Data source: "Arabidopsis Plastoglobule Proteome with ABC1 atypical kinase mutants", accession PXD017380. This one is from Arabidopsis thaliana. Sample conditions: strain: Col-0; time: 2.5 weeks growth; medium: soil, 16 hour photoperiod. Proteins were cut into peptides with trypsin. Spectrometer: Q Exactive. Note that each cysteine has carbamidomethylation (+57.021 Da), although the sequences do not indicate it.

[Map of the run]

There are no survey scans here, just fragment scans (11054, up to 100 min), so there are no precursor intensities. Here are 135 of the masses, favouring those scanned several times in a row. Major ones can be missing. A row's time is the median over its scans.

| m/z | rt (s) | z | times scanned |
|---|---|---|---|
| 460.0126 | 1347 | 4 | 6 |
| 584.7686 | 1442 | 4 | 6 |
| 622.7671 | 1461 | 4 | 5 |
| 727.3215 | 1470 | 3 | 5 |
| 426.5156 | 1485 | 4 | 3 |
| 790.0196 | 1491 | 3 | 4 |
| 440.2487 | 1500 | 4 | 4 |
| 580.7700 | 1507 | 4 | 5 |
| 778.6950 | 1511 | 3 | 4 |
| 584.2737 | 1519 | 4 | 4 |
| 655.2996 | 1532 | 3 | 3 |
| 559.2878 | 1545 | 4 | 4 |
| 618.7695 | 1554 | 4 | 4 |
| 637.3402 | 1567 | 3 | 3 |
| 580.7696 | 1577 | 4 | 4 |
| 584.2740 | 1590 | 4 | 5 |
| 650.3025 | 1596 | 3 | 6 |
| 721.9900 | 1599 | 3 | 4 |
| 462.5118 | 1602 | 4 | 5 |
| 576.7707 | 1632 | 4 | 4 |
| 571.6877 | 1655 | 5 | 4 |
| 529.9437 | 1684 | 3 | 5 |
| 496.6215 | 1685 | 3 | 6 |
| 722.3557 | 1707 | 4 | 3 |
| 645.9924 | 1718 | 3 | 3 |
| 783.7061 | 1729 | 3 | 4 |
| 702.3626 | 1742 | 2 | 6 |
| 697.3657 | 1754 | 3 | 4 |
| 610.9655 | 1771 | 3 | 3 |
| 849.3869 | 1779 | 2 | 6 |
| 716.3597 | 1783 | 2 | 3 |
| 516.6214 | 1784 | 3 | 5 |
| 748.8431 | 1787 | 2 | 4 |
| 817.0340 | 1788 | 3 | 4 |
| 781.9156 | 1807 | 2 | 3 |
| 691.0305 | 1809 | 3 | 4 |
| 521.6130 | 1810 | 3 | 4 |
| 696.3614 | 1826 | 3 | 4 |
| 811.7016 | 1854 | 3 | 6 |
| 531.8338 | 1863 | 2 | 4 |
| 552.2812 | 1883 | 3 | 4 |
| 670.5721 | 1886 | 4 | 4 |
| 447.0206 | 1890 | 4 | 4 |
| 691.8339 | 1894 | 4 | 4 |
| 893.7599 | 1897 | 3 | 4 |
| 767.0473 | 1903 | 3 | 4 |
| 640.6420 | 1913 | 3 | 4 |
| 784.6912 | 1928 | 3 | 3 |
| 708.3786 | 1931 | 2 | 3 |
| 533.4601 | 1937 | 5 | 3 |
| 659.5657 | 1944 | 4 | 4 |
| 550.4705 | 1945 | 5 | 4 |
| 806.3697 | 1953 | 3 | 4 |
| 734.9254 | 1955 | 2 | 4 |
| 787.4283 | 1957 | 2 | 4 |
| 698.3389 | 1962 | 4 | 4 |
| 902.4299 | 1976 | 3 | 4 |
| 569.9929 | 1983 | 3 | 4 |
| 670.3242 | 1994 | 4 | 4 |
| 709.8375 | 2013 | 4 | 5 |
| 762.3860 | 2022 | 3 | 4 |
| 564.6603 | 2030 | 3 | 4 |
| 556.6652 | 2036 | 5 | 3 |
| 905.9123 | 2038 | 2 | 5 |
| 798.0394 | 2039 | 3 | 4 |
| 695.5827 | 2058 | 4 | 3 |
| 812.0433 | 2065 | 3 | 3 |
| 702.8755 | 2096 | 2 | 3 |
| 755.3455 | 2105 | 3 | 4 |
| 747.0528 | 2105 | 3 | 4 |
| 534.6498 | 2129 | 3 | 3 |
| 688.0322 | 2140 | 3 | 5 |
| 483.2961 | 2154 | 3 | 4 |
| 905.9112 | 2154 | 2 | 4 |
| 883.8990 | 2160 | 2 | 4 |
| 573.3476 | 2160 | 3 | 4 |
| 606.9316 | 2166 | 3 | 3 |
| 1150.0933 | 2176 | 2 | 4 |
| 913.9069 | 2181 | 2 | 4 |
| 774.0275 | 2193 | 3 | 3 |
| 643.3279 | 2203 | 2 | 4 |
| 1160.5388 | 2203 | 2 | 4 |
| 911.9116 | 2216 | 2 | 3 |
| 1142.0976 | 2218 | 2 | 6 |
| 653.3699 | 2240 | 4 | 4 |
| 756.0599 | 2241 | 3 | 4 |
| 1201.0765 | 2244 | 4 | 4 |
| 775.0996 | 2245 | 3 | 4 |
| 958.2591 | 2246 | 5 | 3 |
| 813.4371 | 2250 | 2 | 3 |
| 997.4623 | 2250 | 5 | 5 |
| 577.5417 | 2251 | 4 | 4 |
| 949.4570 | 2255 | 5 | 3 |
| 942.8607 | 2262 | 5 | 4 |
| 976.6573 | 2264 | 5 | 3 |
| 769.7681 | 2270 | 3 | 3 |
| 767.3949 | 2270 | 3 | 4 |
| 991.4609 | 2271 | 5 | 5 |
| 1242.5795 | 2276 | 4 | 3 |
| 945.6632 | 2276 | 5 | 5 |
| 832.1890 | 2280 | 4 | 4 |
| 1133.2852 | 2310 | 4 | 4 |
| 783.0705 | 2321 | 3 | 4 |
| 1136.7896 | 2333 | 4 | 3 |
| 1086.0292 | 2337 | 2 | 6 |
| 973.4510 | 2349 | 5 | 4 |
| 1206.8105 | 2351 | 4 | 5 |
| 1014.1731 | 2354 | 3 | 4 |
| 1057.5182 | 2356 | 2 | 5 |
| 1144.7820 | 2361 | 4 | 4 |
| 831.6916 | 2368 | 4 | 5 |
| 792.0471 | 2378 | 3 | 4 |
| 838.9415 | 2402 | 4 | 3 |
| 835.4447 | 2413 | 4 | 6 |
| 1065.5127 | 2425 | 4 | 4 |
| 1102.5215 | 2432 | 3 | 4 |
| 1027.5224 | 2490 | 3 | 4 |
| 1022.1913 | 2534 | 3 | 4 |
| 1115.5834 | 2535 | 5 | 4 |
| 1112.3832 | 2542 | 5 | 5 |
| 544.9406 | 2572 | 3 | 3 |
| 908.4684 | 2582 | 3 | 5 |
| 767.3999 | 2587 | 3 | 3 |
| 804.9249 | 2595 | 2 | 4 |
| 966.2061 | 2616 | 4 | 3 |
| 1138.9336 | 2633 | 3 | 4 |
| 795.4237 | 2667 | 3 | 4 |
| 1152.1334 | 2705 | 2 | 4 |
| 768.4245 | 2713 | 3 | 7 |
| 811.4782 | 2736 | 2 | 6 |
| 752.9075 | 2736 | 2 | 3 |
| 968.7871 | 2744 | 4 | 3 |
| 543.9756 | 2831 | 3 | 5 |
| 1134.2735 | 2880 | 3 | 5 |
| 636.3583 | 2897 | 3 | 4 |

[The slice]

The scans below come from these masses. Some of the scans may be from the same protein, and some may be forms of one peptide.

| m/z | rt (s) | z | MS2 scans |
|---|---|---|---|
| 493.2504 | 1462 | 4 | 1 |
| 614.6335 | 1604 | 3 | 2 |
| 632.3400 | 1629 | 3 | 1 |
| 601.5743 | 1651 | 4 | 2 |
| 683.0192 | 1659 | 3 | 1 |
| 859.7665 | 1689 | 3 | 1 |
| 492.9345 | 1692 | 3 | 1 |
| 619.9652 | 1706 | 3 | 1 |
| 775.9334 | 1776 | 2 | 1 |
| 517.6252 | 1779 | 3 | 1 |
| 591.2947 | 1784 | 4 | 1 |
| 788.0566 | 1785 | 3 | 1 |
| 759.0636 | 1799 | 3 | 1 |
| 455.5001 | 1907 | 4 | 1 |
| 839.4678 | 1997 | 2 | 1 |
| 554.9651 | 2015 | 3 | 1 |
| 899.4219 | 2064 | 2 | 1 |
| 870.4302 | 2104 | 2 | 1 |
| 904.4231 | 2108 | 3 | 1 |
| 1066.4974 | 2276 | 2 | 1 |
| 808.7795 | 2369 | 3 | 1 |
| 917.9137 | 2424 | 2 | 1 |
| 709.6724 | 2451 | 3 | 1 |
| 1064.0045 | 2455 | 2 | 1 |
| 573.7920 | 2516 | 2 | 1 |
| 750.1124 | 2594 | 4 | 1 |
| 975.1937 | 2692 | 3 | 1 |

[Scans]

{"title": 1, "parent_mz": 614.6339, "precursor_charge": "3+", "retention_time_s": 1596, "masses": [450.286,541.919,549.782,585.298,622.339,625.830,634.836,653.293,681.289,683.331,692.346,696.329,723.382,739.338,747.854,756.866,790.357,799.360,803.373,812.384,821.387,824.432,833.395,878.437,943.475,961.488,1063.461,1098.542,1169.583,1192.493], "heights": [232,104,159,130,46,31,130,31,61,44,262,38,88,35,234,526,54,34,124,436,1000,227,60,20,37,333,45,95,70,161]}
Best hit: SLEEDVAHHTTGDFRK (0.99)
Matched peaks:
mz,ion
450.29,y3
549.78,y9(2+)
585.30,y10(2+)
622.34,y5
625.83,y11-18(2+)
634.84,y11(2+)
683.33,y12-18(2+)
692.35,y12(2+)
723.38,y6
747.85,y13-18(2+)
756.87,y13(2+)
812.38,y14-18(2+)
821.39,y14(2+)
824.43,y7
943.48,y8-18
961.49,y8
1098.54,y9
1169.58,y10

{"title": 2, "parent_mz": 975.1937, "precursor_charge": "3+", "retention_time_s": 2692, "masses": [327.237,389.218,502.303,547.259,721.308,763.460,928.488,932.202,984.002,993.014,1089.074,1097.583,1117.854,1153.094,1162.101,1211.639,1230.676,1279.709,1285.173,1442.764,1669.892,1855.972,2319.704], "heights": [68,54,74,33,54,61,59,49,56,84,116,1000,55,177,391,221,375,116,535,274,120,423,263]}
Best hit: IAAVFVEPIQGEGGIYSATKEFLQSLR (0.90)
Matched peaks:
mz,ion
389.22,int. FLQ
502.30,b5
763.46,y6
928.49,y17(2+)
984.00,y18-17(2+)
1089.07,y20-17(2+)
1097.58,y20(2+)
1153.09,y21-18(2+)
1162.10,y21(2+)
1211.64,y22(2+)
1279.71,y11
1285.17,y23(2+)
1442.76,y12
1669.89,y15
1855.97,y17

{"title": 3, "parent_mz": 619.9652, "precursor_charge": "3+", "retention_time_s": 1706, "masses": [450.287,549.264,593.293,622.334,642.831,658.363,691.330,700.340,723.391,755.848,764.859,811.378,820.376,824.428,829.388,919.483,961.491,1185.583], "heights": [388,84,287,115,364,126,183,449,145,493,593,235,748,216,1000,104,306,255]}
Against scan 1, this peptide measures about 15.99 Da heavier. The peaks in common include that scan's y3, y5, y6, y7 and y8. Moved by the same mass, divided by the ion's charge: scan 1's y10 to 1185.58, y10(2+) to 593.29, y11(2+) to 642.83, y12(2+) to 700.34, y13(2+) to 764.86.
Best hit: SLEEDVAH[Oxidation]HTTGDFRK (0.70)
Matched peaks:
mz,ion
450.29,y3
549.26,y9-17(2+)
593.29,y10(2+)
622.33,y5
642.83,y11(2+)
691.33,y12-18(2+)
700.34,y12(2+)
723.39,y6
755.85,y13-18(2+)
764.86,y13(2+)
820.38,y14-18(2+)
824.43,y7
829.39,y14(2+)
961.49,y8
1185.58,y10

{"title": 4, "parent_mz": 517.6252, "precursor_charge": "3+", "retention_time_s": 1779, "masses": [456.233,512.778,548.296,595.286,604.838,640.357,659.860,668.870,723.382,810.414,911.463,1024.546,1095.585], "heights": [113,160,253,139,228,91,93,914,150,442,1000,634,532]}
Best hit: TLGALALTSKEQYR (0.99)
Matched peaks:
mz,ion
456.23,y7(2+)
512.78,y8(2+)
548.30,y9(2+)
595.29,y4
604.84,y10(2+)
640.36,y11(2+)
659.86,y12-18(2+)
668.87,y12(2+)
723.38,y5
810.41,y6
911.46,y7
1024.55,y8
1095.59,y9

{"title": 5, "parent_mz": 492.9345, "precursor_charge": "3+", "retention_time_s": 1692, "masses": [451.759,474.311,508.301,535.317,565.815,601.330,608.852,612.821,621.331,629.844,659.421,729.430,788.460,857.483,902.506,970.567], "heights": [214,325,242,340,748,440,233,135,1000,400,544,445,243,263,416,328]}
Best hit: AFQDLNEGKIVSR (0.99)
Matched peaks:
mz,ion
451.76,y8(2+)
474.31,y4
508.30,y9(2+)
565.82,y10(2+)
621.33,y11-17(2+)
629.84,y11(2+)
659.42,y6
788.46,y7
902.51,y8

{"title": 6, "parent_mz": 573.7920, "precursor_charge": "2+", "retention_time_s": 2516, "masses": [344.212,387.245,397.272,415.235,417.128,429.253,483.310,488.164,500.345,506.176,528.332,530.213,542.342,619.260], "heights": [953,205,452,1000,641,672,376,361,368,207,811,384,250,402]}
Best hit: MLVALLGEDDA (0.90)
Matched peaks:
mz,ion
387.25,a4
415.24,b4
417.13,int. GEDD
488.16,y5-18
506.18,y5
528.33,b5
619.26,y6

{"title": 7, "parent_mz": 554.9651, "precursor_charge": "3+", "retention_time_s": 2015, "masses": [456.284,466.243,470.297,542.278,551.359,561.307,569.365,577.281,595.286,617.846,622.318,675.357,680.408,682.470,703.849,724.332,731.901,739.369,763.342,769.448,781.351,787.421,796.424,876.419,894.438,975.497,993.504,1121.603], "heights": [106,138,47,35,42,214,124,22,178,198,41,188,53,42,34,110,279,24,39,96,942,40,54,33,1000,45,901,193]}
Best hit: AEIDLKVIGEEYQR (0.99)
Matched peaks:
mz,ion
456.28,int. DLKV
466.24,y3
470.30,int. IDLK
561.31,y9(2+)
577.28,y4-18
595.29,y4
617.85,y10(2+)
675.36,y11(2+)
724.33,y5
731.90,y12(2+)
763.34,y6-18
769.45,b7
781.35,y6
787.42,y13-18(2+)
796.42,y13(2+)
876.42,y7-18
894.44,y7
975.50,y8-18
993.50,y8
1121.60,y9

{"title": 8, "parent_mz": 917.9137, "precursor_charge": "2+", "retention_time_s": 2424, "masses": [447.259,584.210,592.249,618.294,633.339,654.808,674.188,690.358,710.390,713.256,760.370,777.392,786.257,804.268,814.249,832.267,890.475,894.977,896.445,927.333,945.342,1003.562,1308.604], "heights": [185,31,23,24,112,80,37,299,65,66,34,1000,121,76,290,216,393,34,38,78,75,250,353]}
Best hit: no reliable match

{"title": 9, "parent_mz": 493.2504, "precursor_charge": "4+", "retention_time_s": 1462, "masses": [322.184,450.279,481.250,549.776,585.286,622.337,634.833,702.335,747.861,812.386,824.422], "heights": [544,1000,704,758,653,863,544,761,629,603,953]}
Compared with scan 1, this peptide measures about 128.09 Da heavier. Shared peaks include that scan's y3, y5, y7, y9(2+), y10(2+) and y11(2+).
Best hit: KSLEEDVAHHTTGDFRK (0.90)
Matched peaks:
mz,ion
450.28,y3
481.25,y8(2+)
549.78,y9(2+)
585.29,y10(2+)
622.34,y5
634.83,y11(2+)
702.34,b6
747.86,y13-18(2+)
812.39,y14-18(2+)
824.42,y7

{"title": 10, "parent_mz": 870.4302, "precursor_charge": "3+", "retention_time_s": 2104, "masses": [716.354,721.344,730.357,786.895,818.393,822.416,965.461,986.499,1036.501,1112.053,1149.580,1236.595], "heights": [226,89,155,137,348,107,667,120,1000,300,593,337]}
Best hit: FTHPEDKEVATGFIAFTNSFHGR selected as M+1 (0.60)
Matched peaks:
mz,ion
721.34,b13-18(2+)
730.36,b13(2+)
786.90,b14(2+)
818.39,y7
822.42,b15(2+)
965.46,y8
1036.50,y9
1112.05,y20(2+)
1149.58,y10

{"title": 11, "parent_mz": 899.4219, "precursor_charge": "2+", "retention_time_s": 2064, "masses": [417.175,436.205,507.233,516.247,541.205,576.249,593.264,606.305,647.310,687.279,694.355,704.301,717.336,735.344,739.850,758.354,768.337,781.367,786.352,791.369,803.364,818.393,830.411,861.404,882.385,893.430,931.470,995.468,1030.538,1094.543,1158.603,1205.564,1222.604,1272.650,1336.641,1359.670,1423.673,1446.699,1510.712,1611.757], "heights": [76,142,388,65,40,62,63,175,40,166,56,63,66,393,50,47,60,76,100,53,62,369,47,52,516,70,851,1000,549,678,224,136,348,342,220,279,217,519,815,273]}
Best hit: WTSSNQVLM[Oxidation]EVACTR (0.99)
Matched peaks:
mz,ion
417.18,int. SSNQ
436.21,y3
507.23,y4
576.25,b5
606.31,y5
687.28,b6-17
704.30,b6
717.34,y6-18
735.34,y6
786.35,b7-17
803.36,b7
882.39,y7
931.47,y8-64
995.47,y8
1030.54,y9-64
1094.54,y9
1158.60,y10-64
1205.56,y10-17
1222.60,y10
1272.65,y11-64
1336.64,y11
1359.67,y12-64
1423.67,y12
1446.70,y13-64
1510.71,y13
1611.76,y14

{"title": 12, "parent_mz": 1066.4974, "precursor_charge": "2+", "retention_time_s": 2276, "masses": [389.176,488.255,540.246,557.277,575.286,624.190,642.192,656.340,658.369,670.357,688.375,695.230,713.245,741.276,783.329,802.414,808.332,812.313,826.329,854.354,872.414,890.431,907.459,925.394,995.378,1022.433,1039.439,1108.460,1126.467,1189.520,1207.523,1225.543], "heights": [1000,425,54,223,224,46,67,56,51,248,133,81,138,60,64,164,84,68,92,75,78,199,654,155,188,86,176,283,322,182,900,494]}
Best hit: not identified

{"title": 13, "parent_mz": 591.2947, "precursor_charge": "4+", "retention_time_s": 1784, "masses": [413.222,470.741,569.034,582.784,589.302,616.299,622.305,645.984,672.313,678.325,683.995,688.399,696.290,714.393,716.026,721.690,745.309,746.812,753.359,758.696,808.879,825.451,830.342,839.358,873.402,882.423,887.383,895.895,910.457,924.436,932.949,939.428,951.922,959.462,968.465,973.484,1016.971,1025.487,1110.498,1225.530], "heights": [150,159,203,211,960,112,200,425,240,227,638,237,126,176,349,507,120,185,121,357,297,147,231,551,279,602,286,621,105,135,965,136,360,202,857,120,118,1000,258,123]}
Best hit: AQINATFNRYQDDHGEEILK (0.90)
Matched peaks:
mz,ion
413.22,y7(2+)
470.74,y8(2+)
622.31,y15(3+)
645.98,y16(3+)
684.00,y17(3+)
721.69,y18(3+)
808.88,y13(2+)
825.45,y7
882.42,y14(2+)
924.44,y15-17(2+)
932.95,y15(2+)
959.46,y16-18(2+)
968.47,y16(2+)
1016.97,y17-17(2+)
1025.49,y17(2+)

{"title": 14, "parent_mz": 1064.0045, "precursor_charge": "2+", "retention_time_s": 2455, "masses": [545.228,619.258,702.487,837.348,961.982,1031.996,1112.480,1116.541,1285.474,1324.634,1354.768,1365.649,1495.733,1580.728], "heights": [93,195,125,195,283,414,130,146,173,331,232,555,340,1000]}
Best hit: DTRGDYEKM[Oxidation]LVALLGEDDA (0.90)
Matched peaks:
mz,ion
619.26,y6
837.35,b7
961.98,b17(2+)
1112.48,b9
1324.63,b11

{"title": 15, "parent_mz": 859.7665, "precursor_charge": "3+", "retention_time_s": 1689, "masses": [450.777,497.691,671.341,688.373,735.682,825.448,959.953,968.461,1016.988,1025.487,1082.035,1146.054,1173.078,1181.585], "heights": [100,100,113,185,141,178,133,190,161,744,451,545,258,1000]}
Relative to scan 13, this peptide measures about 215.13 Da heavier. Recurring here: scan 13's y7, y16(2+) and y17(2+).
Best hit: SKAQINATFNRYQDDHGEEILK (0.90)
Matched peaks:
mz,ion
825.45,y7
959.95,y16-17(2+)
968.46,y16(2+)
1016.99,y17-17(2+)
1025.49,y17(2+)
1082.04,y18(2+)
1146.05,y19(2+)
1173.08,y20-17(2+)
1181.59,y20(2+)

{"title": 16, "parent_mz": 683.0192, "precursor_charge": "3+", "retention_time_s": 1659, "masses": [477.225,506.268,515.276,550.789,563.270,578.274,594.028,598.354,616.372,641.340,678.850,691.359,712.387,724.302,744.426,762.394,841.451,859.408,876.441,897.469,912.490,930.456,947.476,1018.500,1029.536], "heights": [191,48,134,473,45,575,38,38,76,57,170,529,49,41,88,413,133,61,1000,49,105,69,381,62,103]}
Best hit: STSLKVQGGGNAANALTCAAR (0.90)
Matched peaks:
mz,ion
477.23,y4
506.27,b11-18(2+)
515.28,b11(2+)
550.79,b12(2+)
578.27,y5
598.35,b6-18
616.37,b6
678.85,b15(2+)
691.36,y6
744.43,b7
762.39,y7
841.45,b9-17
859.41,y8-17
876.44,y8
930.46,y9-17
947.48,y9
1018.50,y10
1029.54,b11

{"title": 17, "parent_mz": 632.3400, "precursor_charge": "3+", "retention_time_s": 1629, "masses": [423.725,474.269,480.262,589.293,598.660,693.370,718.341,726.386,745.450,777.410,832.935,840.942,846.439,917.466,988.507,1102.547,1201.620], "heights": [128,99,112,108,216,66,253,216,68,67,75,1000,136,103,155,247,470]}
Best hit: TLGATHIVNAAKEDAVER (0.99)
Matched peaks:
mz,ion
423.73,y7(2+)
474.27,y4
589.29,y5
598.66,y17(3+)
718.34,y6
726.39,y13(2+)
840.94,y16(2+)
846.44,y7
917.47,y8
988.51,y9
1102.55,y10
1201.62,y11

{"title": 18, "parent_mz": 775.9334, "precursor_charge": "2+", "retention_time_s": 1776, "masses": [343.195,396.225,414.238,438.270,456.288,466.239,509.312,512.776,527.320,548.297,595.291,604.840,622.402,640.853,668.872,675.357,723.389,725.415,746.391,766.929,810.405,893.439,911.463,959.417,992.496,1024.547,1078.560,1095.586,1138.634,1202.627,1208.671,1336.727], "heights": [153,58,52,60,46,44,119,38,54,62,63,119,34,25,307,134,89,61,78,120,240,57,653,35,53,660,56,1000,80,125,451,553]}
The same neutral mass as scan 4, at another charge and at about the same time. Recurring here: scan 4's y6, y7, y8, y8(2+), y9, y9(2+), y10(2+) and y12(2+).
Best hit: TLGALALTSKEQYR (0.99)
Matched peaks:
mz,ion
343.20,b4
438.27,b5-18
456.29,b5
466.24,y3
509.31,b6-18
512.78,y8(2+)
527.32,b6
548.30,y9(2+)
595.29,y4
604.84,y10(2+)
622.40,b7-18
668.87,y12(2+)
723.39,y5
725.42,y13(2+)
766.93,precursor-18(2+)
810.41,y6
893.44,y7-18
911.46,y7
1024.55,y8
1078.56,y9-17
1095.59,y9
1208.67,y10
1336.73,y12
Probably mixed in: ISM[Oxidation]PIM[Oxidation]VAPTAMQK (2+, m/z 775.40): y6 675.36, y7 746.39, y9 992.50, y11 1202.63

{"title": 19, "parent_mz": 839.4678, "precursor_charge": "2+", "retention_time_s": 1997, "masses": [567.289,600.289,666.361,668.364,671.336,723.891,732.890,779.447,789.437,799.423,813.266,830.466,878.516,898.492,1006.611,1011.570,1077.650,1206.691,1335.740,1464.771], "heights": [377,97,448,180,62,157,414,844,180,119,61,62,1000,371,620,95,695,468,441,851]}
Best hit: VIEEEAKVIVGTYAR selected as M+1 (0.99)
Matched peaks:
mz,ion
567.29,y5
600.29,b5
666.36,y6
668.36,y12(2+)
671.34,b6
723.89,y13-18(2+)
732.89,y13(2+)
779.45,y7
789.44,y14(2+)
799.42,b7
830.47,precursor-17(2+)
878.52,y8
898.49,b8
1006.61,y9
1011.57,b9
1077.65,y10
1206.69,y11
1335.74,y12
1464.77,y13

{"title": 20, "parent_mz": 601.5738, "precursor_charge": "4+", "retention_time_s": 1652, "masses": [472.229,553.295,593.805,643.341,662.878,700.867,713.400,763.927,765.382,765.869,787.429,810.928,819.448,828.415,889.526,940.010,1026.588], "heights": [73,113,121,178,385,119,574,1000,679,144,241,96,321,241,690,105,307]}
Best hit: STSTIGTTQTTAQVHPQLFTRK (0.60)
Matched peaks:
mz,ion
662.88,y11(2+)
713.40,y12(2+)
763.93,y13(2+)
819.45,y14-17(2+)
889.53,y7
1026.59,y8

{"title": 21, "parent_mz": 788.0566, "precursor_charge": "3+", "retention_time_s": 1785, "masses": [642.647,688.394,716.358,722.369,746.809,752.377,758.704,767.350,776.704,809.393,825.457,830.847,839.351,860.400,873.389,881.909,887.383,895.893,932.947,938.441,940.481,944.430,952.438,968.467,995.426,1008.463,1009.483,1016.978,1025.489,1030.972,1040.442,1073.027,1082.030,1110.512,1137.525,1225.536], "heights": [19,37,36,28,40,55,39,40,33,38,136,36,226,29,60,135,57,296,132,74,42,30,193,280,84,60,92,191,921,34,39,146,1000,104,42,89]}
Same neutral mass as scan 13, in a different charge state and at about the same time. Recurring here: that scan's y7, y15(2+), y16(2+) and y17(2+).
Best hit: AQINATFNRYQDDHGEEILK (0.90)
Matched peaks:
mz,ion
688.39,y6
825.46,y7
932.95,y15(2+)
940.48,y8
968.47,y16(2+)
995.43,b17(2+)
1016.98,y17-17(2+)
1025.49,y17(2+)
1073.03,y18-18(2+)
1082.03,y18(2+)
1137.53,y19-17(2+)

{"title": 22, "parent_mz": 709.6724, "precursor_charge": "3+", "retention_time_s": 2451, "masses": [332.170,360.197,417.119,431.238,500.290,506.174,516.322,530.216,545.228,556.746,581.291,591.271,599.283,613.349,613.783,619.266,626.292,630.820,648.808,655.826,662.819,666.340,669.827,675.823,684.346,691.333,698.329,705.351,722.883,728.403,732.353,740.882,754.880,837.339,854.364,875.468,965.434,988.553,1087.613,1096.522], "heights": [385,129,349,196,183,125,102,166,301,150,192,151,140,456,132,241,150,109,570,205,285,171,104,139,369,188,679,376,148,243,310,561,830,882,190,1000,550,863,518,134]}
Best hit: DTRGDYEKM[Oxidation]LVALLGEDDA (0.90)
Matched peaks:
mz,ion
360.20,int. M[Oxidation]LV
506.17,y5
545.23,b5
556.75,b9(2+)
619.27,y6
662.82,b11(2+)
698.33,b12(2+)
732.35,y7
754.88,b13(2+)
837.34,b7
965.43,b8

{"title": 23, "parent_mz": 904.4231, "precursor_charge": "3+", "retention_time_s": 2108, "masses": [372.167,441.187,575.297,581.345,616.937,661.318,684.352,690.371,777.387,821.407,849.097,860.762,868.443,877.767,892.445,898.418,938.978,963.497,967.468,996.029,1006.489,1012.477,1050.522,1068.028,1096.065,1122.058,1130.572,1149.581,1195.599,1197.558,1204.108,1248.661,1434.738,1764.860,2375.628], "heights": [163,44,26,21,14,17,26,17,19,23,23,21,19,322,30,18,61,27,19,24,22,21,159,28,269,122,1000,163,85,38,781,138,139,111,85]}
Best hit: unidentified

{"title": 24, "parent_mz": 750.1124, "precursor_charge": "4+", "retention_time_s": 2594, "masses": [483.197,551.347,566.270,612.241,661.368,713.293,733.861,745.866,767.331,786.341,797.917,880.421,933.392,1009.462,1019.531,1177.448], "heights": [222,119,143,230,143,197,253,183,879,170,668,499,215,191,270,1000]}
Best hit: [Gln->pyro-Glu]-QAYHETYGEDLLKTLDKELSNDFER (0.90)
Matched peaks:
mz,ion
483.20,b4
612.24,b5
713.29,b6
733.86,y12(2+)
745.87,precursor-17(4+)
767.33,y6
797.92,y13(2+)
880.42,y7
933.39,b8
1009.46,y8
1177.45,b10

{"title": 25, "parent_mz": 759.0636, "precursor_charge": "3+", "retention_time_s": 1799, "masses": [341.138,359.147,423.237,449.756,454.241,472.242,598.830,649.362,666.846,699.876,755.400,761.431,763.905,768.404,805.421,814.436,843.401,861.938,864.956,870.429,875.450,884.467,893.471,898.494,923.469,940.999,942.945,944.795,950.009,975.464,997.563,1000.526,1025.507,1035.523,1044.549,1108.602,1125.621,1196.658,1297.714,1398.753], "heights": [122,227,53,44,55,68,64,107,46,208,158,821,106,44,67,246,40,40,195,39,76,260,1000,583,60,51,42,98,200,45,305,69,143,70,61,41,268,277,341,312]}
Best hit: STSTIGTTQTTAQVHPQLFTR (0.99)
Matched peaks:
mz,ion
423.24,y3
449.76,y7(2+)
472.24,b5-18
598.83,y10(2+)
649.36,y11(2+)
699.88,y12(2+)
755.40,y13-17(2+)
761.43,y6
763.91,y13(2+)
805.42,y14-18(2+)
814.44,y14(2+)
864.96,y15(2+)
870.43,b17(2+)
884.47,y16-18(2+)
893.47,y16(2+)
898.49,y7
941.00,y17-18(2+)
950.01,y17(2+)
997.56,y8
1000.53,b19(2+)
1035.52,y19-17(2+)
1108.60,y9-17
1125.62,y9
1196.66,y10
1297.71,y11
1398.75,y12

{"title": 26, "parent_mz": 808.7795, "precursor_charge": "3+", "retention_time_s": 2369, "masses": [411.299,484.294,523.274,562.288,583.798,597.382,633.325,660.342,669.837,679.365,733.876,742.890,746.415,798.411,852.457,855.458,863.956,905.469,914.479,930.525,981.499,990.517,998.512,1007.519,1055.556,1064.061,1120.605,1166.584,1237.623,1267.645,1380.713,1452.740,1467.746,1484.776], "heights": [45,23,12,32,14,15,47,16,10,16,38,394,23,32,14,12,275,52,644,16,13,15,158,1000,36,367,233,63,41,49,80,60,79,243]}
Best hit: AILLWTLEPGERDALLANEATK (0.99)
Matched peaks:
mz,ion
411.30,b4
562.29,y5
597.38,b5
633.33,y6
742.89,y14(2+)
746.42,y7
798.41,y15-18(2+)
863.96,y16(2+)
905.47,y17-18(2+)
914.48,y17(2+)
930.53,y9
998.51,y18-18(2+)
1007.52,y18(2+)
1055.56,y19-17(2+)
1064.06,y19(2+)
1120.61,y20(2+)
1467.75,y14-17
1484.78,y14

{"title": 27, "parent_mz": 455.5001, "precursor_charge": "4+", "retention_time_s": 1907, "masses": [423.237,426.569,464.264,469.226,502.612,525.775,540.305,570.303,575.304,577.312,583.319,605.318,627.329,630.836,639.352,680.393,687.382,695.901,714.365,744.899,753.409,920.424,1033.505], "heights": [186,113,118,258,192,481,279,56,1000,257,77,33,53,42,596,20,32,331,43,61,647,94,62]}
Relative to scan 7, the neutral mass is about 156.10 Da heavier. Moved by the same mass, divided by the ion's charge: scan 7's y9(2+) to 639.35 (y10(2+) here), y10(2+) to 695.90 (y11(2+) here), y11(2+) to 753.41 (y12(2+) here).
Best hit: AEIDLKVIGEEYQRR (0.99)
Matched peaks:
mz,ion
426.57,y10(3+)
464.26,y11(3+)
469.23,y7(2+)
502.61,y12(3+)
525.78,y8(2+)
540.31,y13(3+)
575.30,y9(2+)
583.32,y14(3+)
605.32,y4-17
630.84,y10-17(2+)
639.35,y10(2+)
687.38,y11-17(2+)
695.90,y11(2+)
744.90,y12-17(2+)
753.41,y12(2+)
920.42,y7-17
1033.51,y8-17

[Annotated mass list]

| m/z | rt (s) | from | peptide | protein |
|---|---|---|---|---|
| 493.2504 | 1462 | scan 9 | KSLEEDVAHHTTGDFRK | ANN1 |
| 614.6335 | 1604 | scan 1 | SLEEDVAHHTTGDFRK | ANN1 |
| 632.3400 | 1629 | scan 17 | TLGATHIVNAAKEDAVER | HER2 |
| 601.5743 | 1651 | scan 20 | STSTIGTTQTTAQVHPQLFTRK (uncertain) | FAD dependent oxidoreductase domain-containing protein (A0A654GEX8), if the peptide is right |
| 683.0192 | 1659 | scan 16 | STSLKVQGGGNAANALTCAAR | PfkB-like carbohydrate kinase family protein (F4JM15) |
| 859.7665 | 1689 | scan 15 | SKAQINATFNRYQDDHGEEILK | ANN1 |
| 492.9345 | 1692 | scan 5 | AFQDLNEGKIVSR | HER2 |
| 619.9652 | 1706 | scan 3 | SLEEDVAH[Oxidation]HTTGDFRK (uncertain) | ANN1, if the peptide is right |
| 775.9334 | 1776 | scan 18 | TLGALALTSKEQYR | WIN1 |
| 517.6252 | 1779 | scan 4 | TLGALALTSKEQYR | WIN1 |
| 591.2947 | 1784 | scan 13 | AQINATFNRYQDDHGEEILK | ANN1 |
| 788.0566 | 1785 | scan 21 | AQINATFNRYQDDHGEEILK | ANN1 |
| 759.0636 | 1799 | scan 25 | STSTIGTTQTTAQVHPQLFTR | FAD dependent oxidoreductase domain-containing protein (A0A654GEX8) |
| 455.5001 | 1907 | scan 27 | AEIDLKVIGEEYQRR | ANN1 |
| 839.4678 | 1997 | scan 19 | VIEEEAKVIVGTYAR selected as M+1 | WIN1 |
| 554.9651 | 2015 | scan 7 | AEIDLKVIGEEYQR | ANN1 |
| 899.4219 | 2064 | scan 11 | WTSSNQVLM[Oxidation]EVACTR | ANN1 |
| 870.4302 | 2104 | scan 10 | FTHPEDKEVATGFIAFTNSFHGR selected as M+1 (uncertain) | WIN1, if the peptide is right |
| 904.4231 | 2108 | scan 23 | not assigned | - |
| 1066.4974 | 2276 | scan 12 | not assigned | - |
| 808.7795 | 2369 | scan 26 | AILLWTLEPGERDALLANEATK | ANN1 |
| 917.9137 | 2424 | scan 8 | not assigned | - |
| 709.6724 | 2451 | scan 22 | DTRGDYEKM[Oxidation]LVALLGEDDA | ANN1 |
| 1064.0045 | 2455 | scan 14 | DTRGDYEKM[Oxidation]LVALLGEDDA | ANN1 |
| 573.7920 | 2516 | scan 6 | MLVALLGEDDA | ANN1 |
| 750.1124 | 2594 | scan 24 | [Gln->pyro-Glu]-QAYHETYGEDLLKTLDKELSNDFER | ANN1 |
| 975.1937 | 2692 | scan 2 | IAAVFVEPIQGEGGIYSATKEFLQSLR | WIN1 |

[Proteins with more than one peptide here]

- Scans 1, 6, 7, 9, 11, 13, 14, 15, 21, 22, 24, 26 and 27: 11 peptides of Annexin D1 (ANN1, Q9SYT0). These scans cover residues 51-97, 99-113, 131-147, 197-218, 273-287 and 299-317 of its 317 residues. Scan 3 may belong here too.
- Scans 2, 4, 18 and 19: 3 peptides of Acetylornithine aminotransferase, chloroplastic/mitochondrial (WIN1, Q9M8M7). These scans cover residues 61-75, 200-213 and 243-269 of its 457 residues. Scan 10 may belong here too.
- Scans 5 and 17: 2 peptides of GroES-like zinc-binding alcohol dehydrogenase family protein (HER2, F4KAS6). These scans cover residues 288-305 and 409-421 of its 427 residues.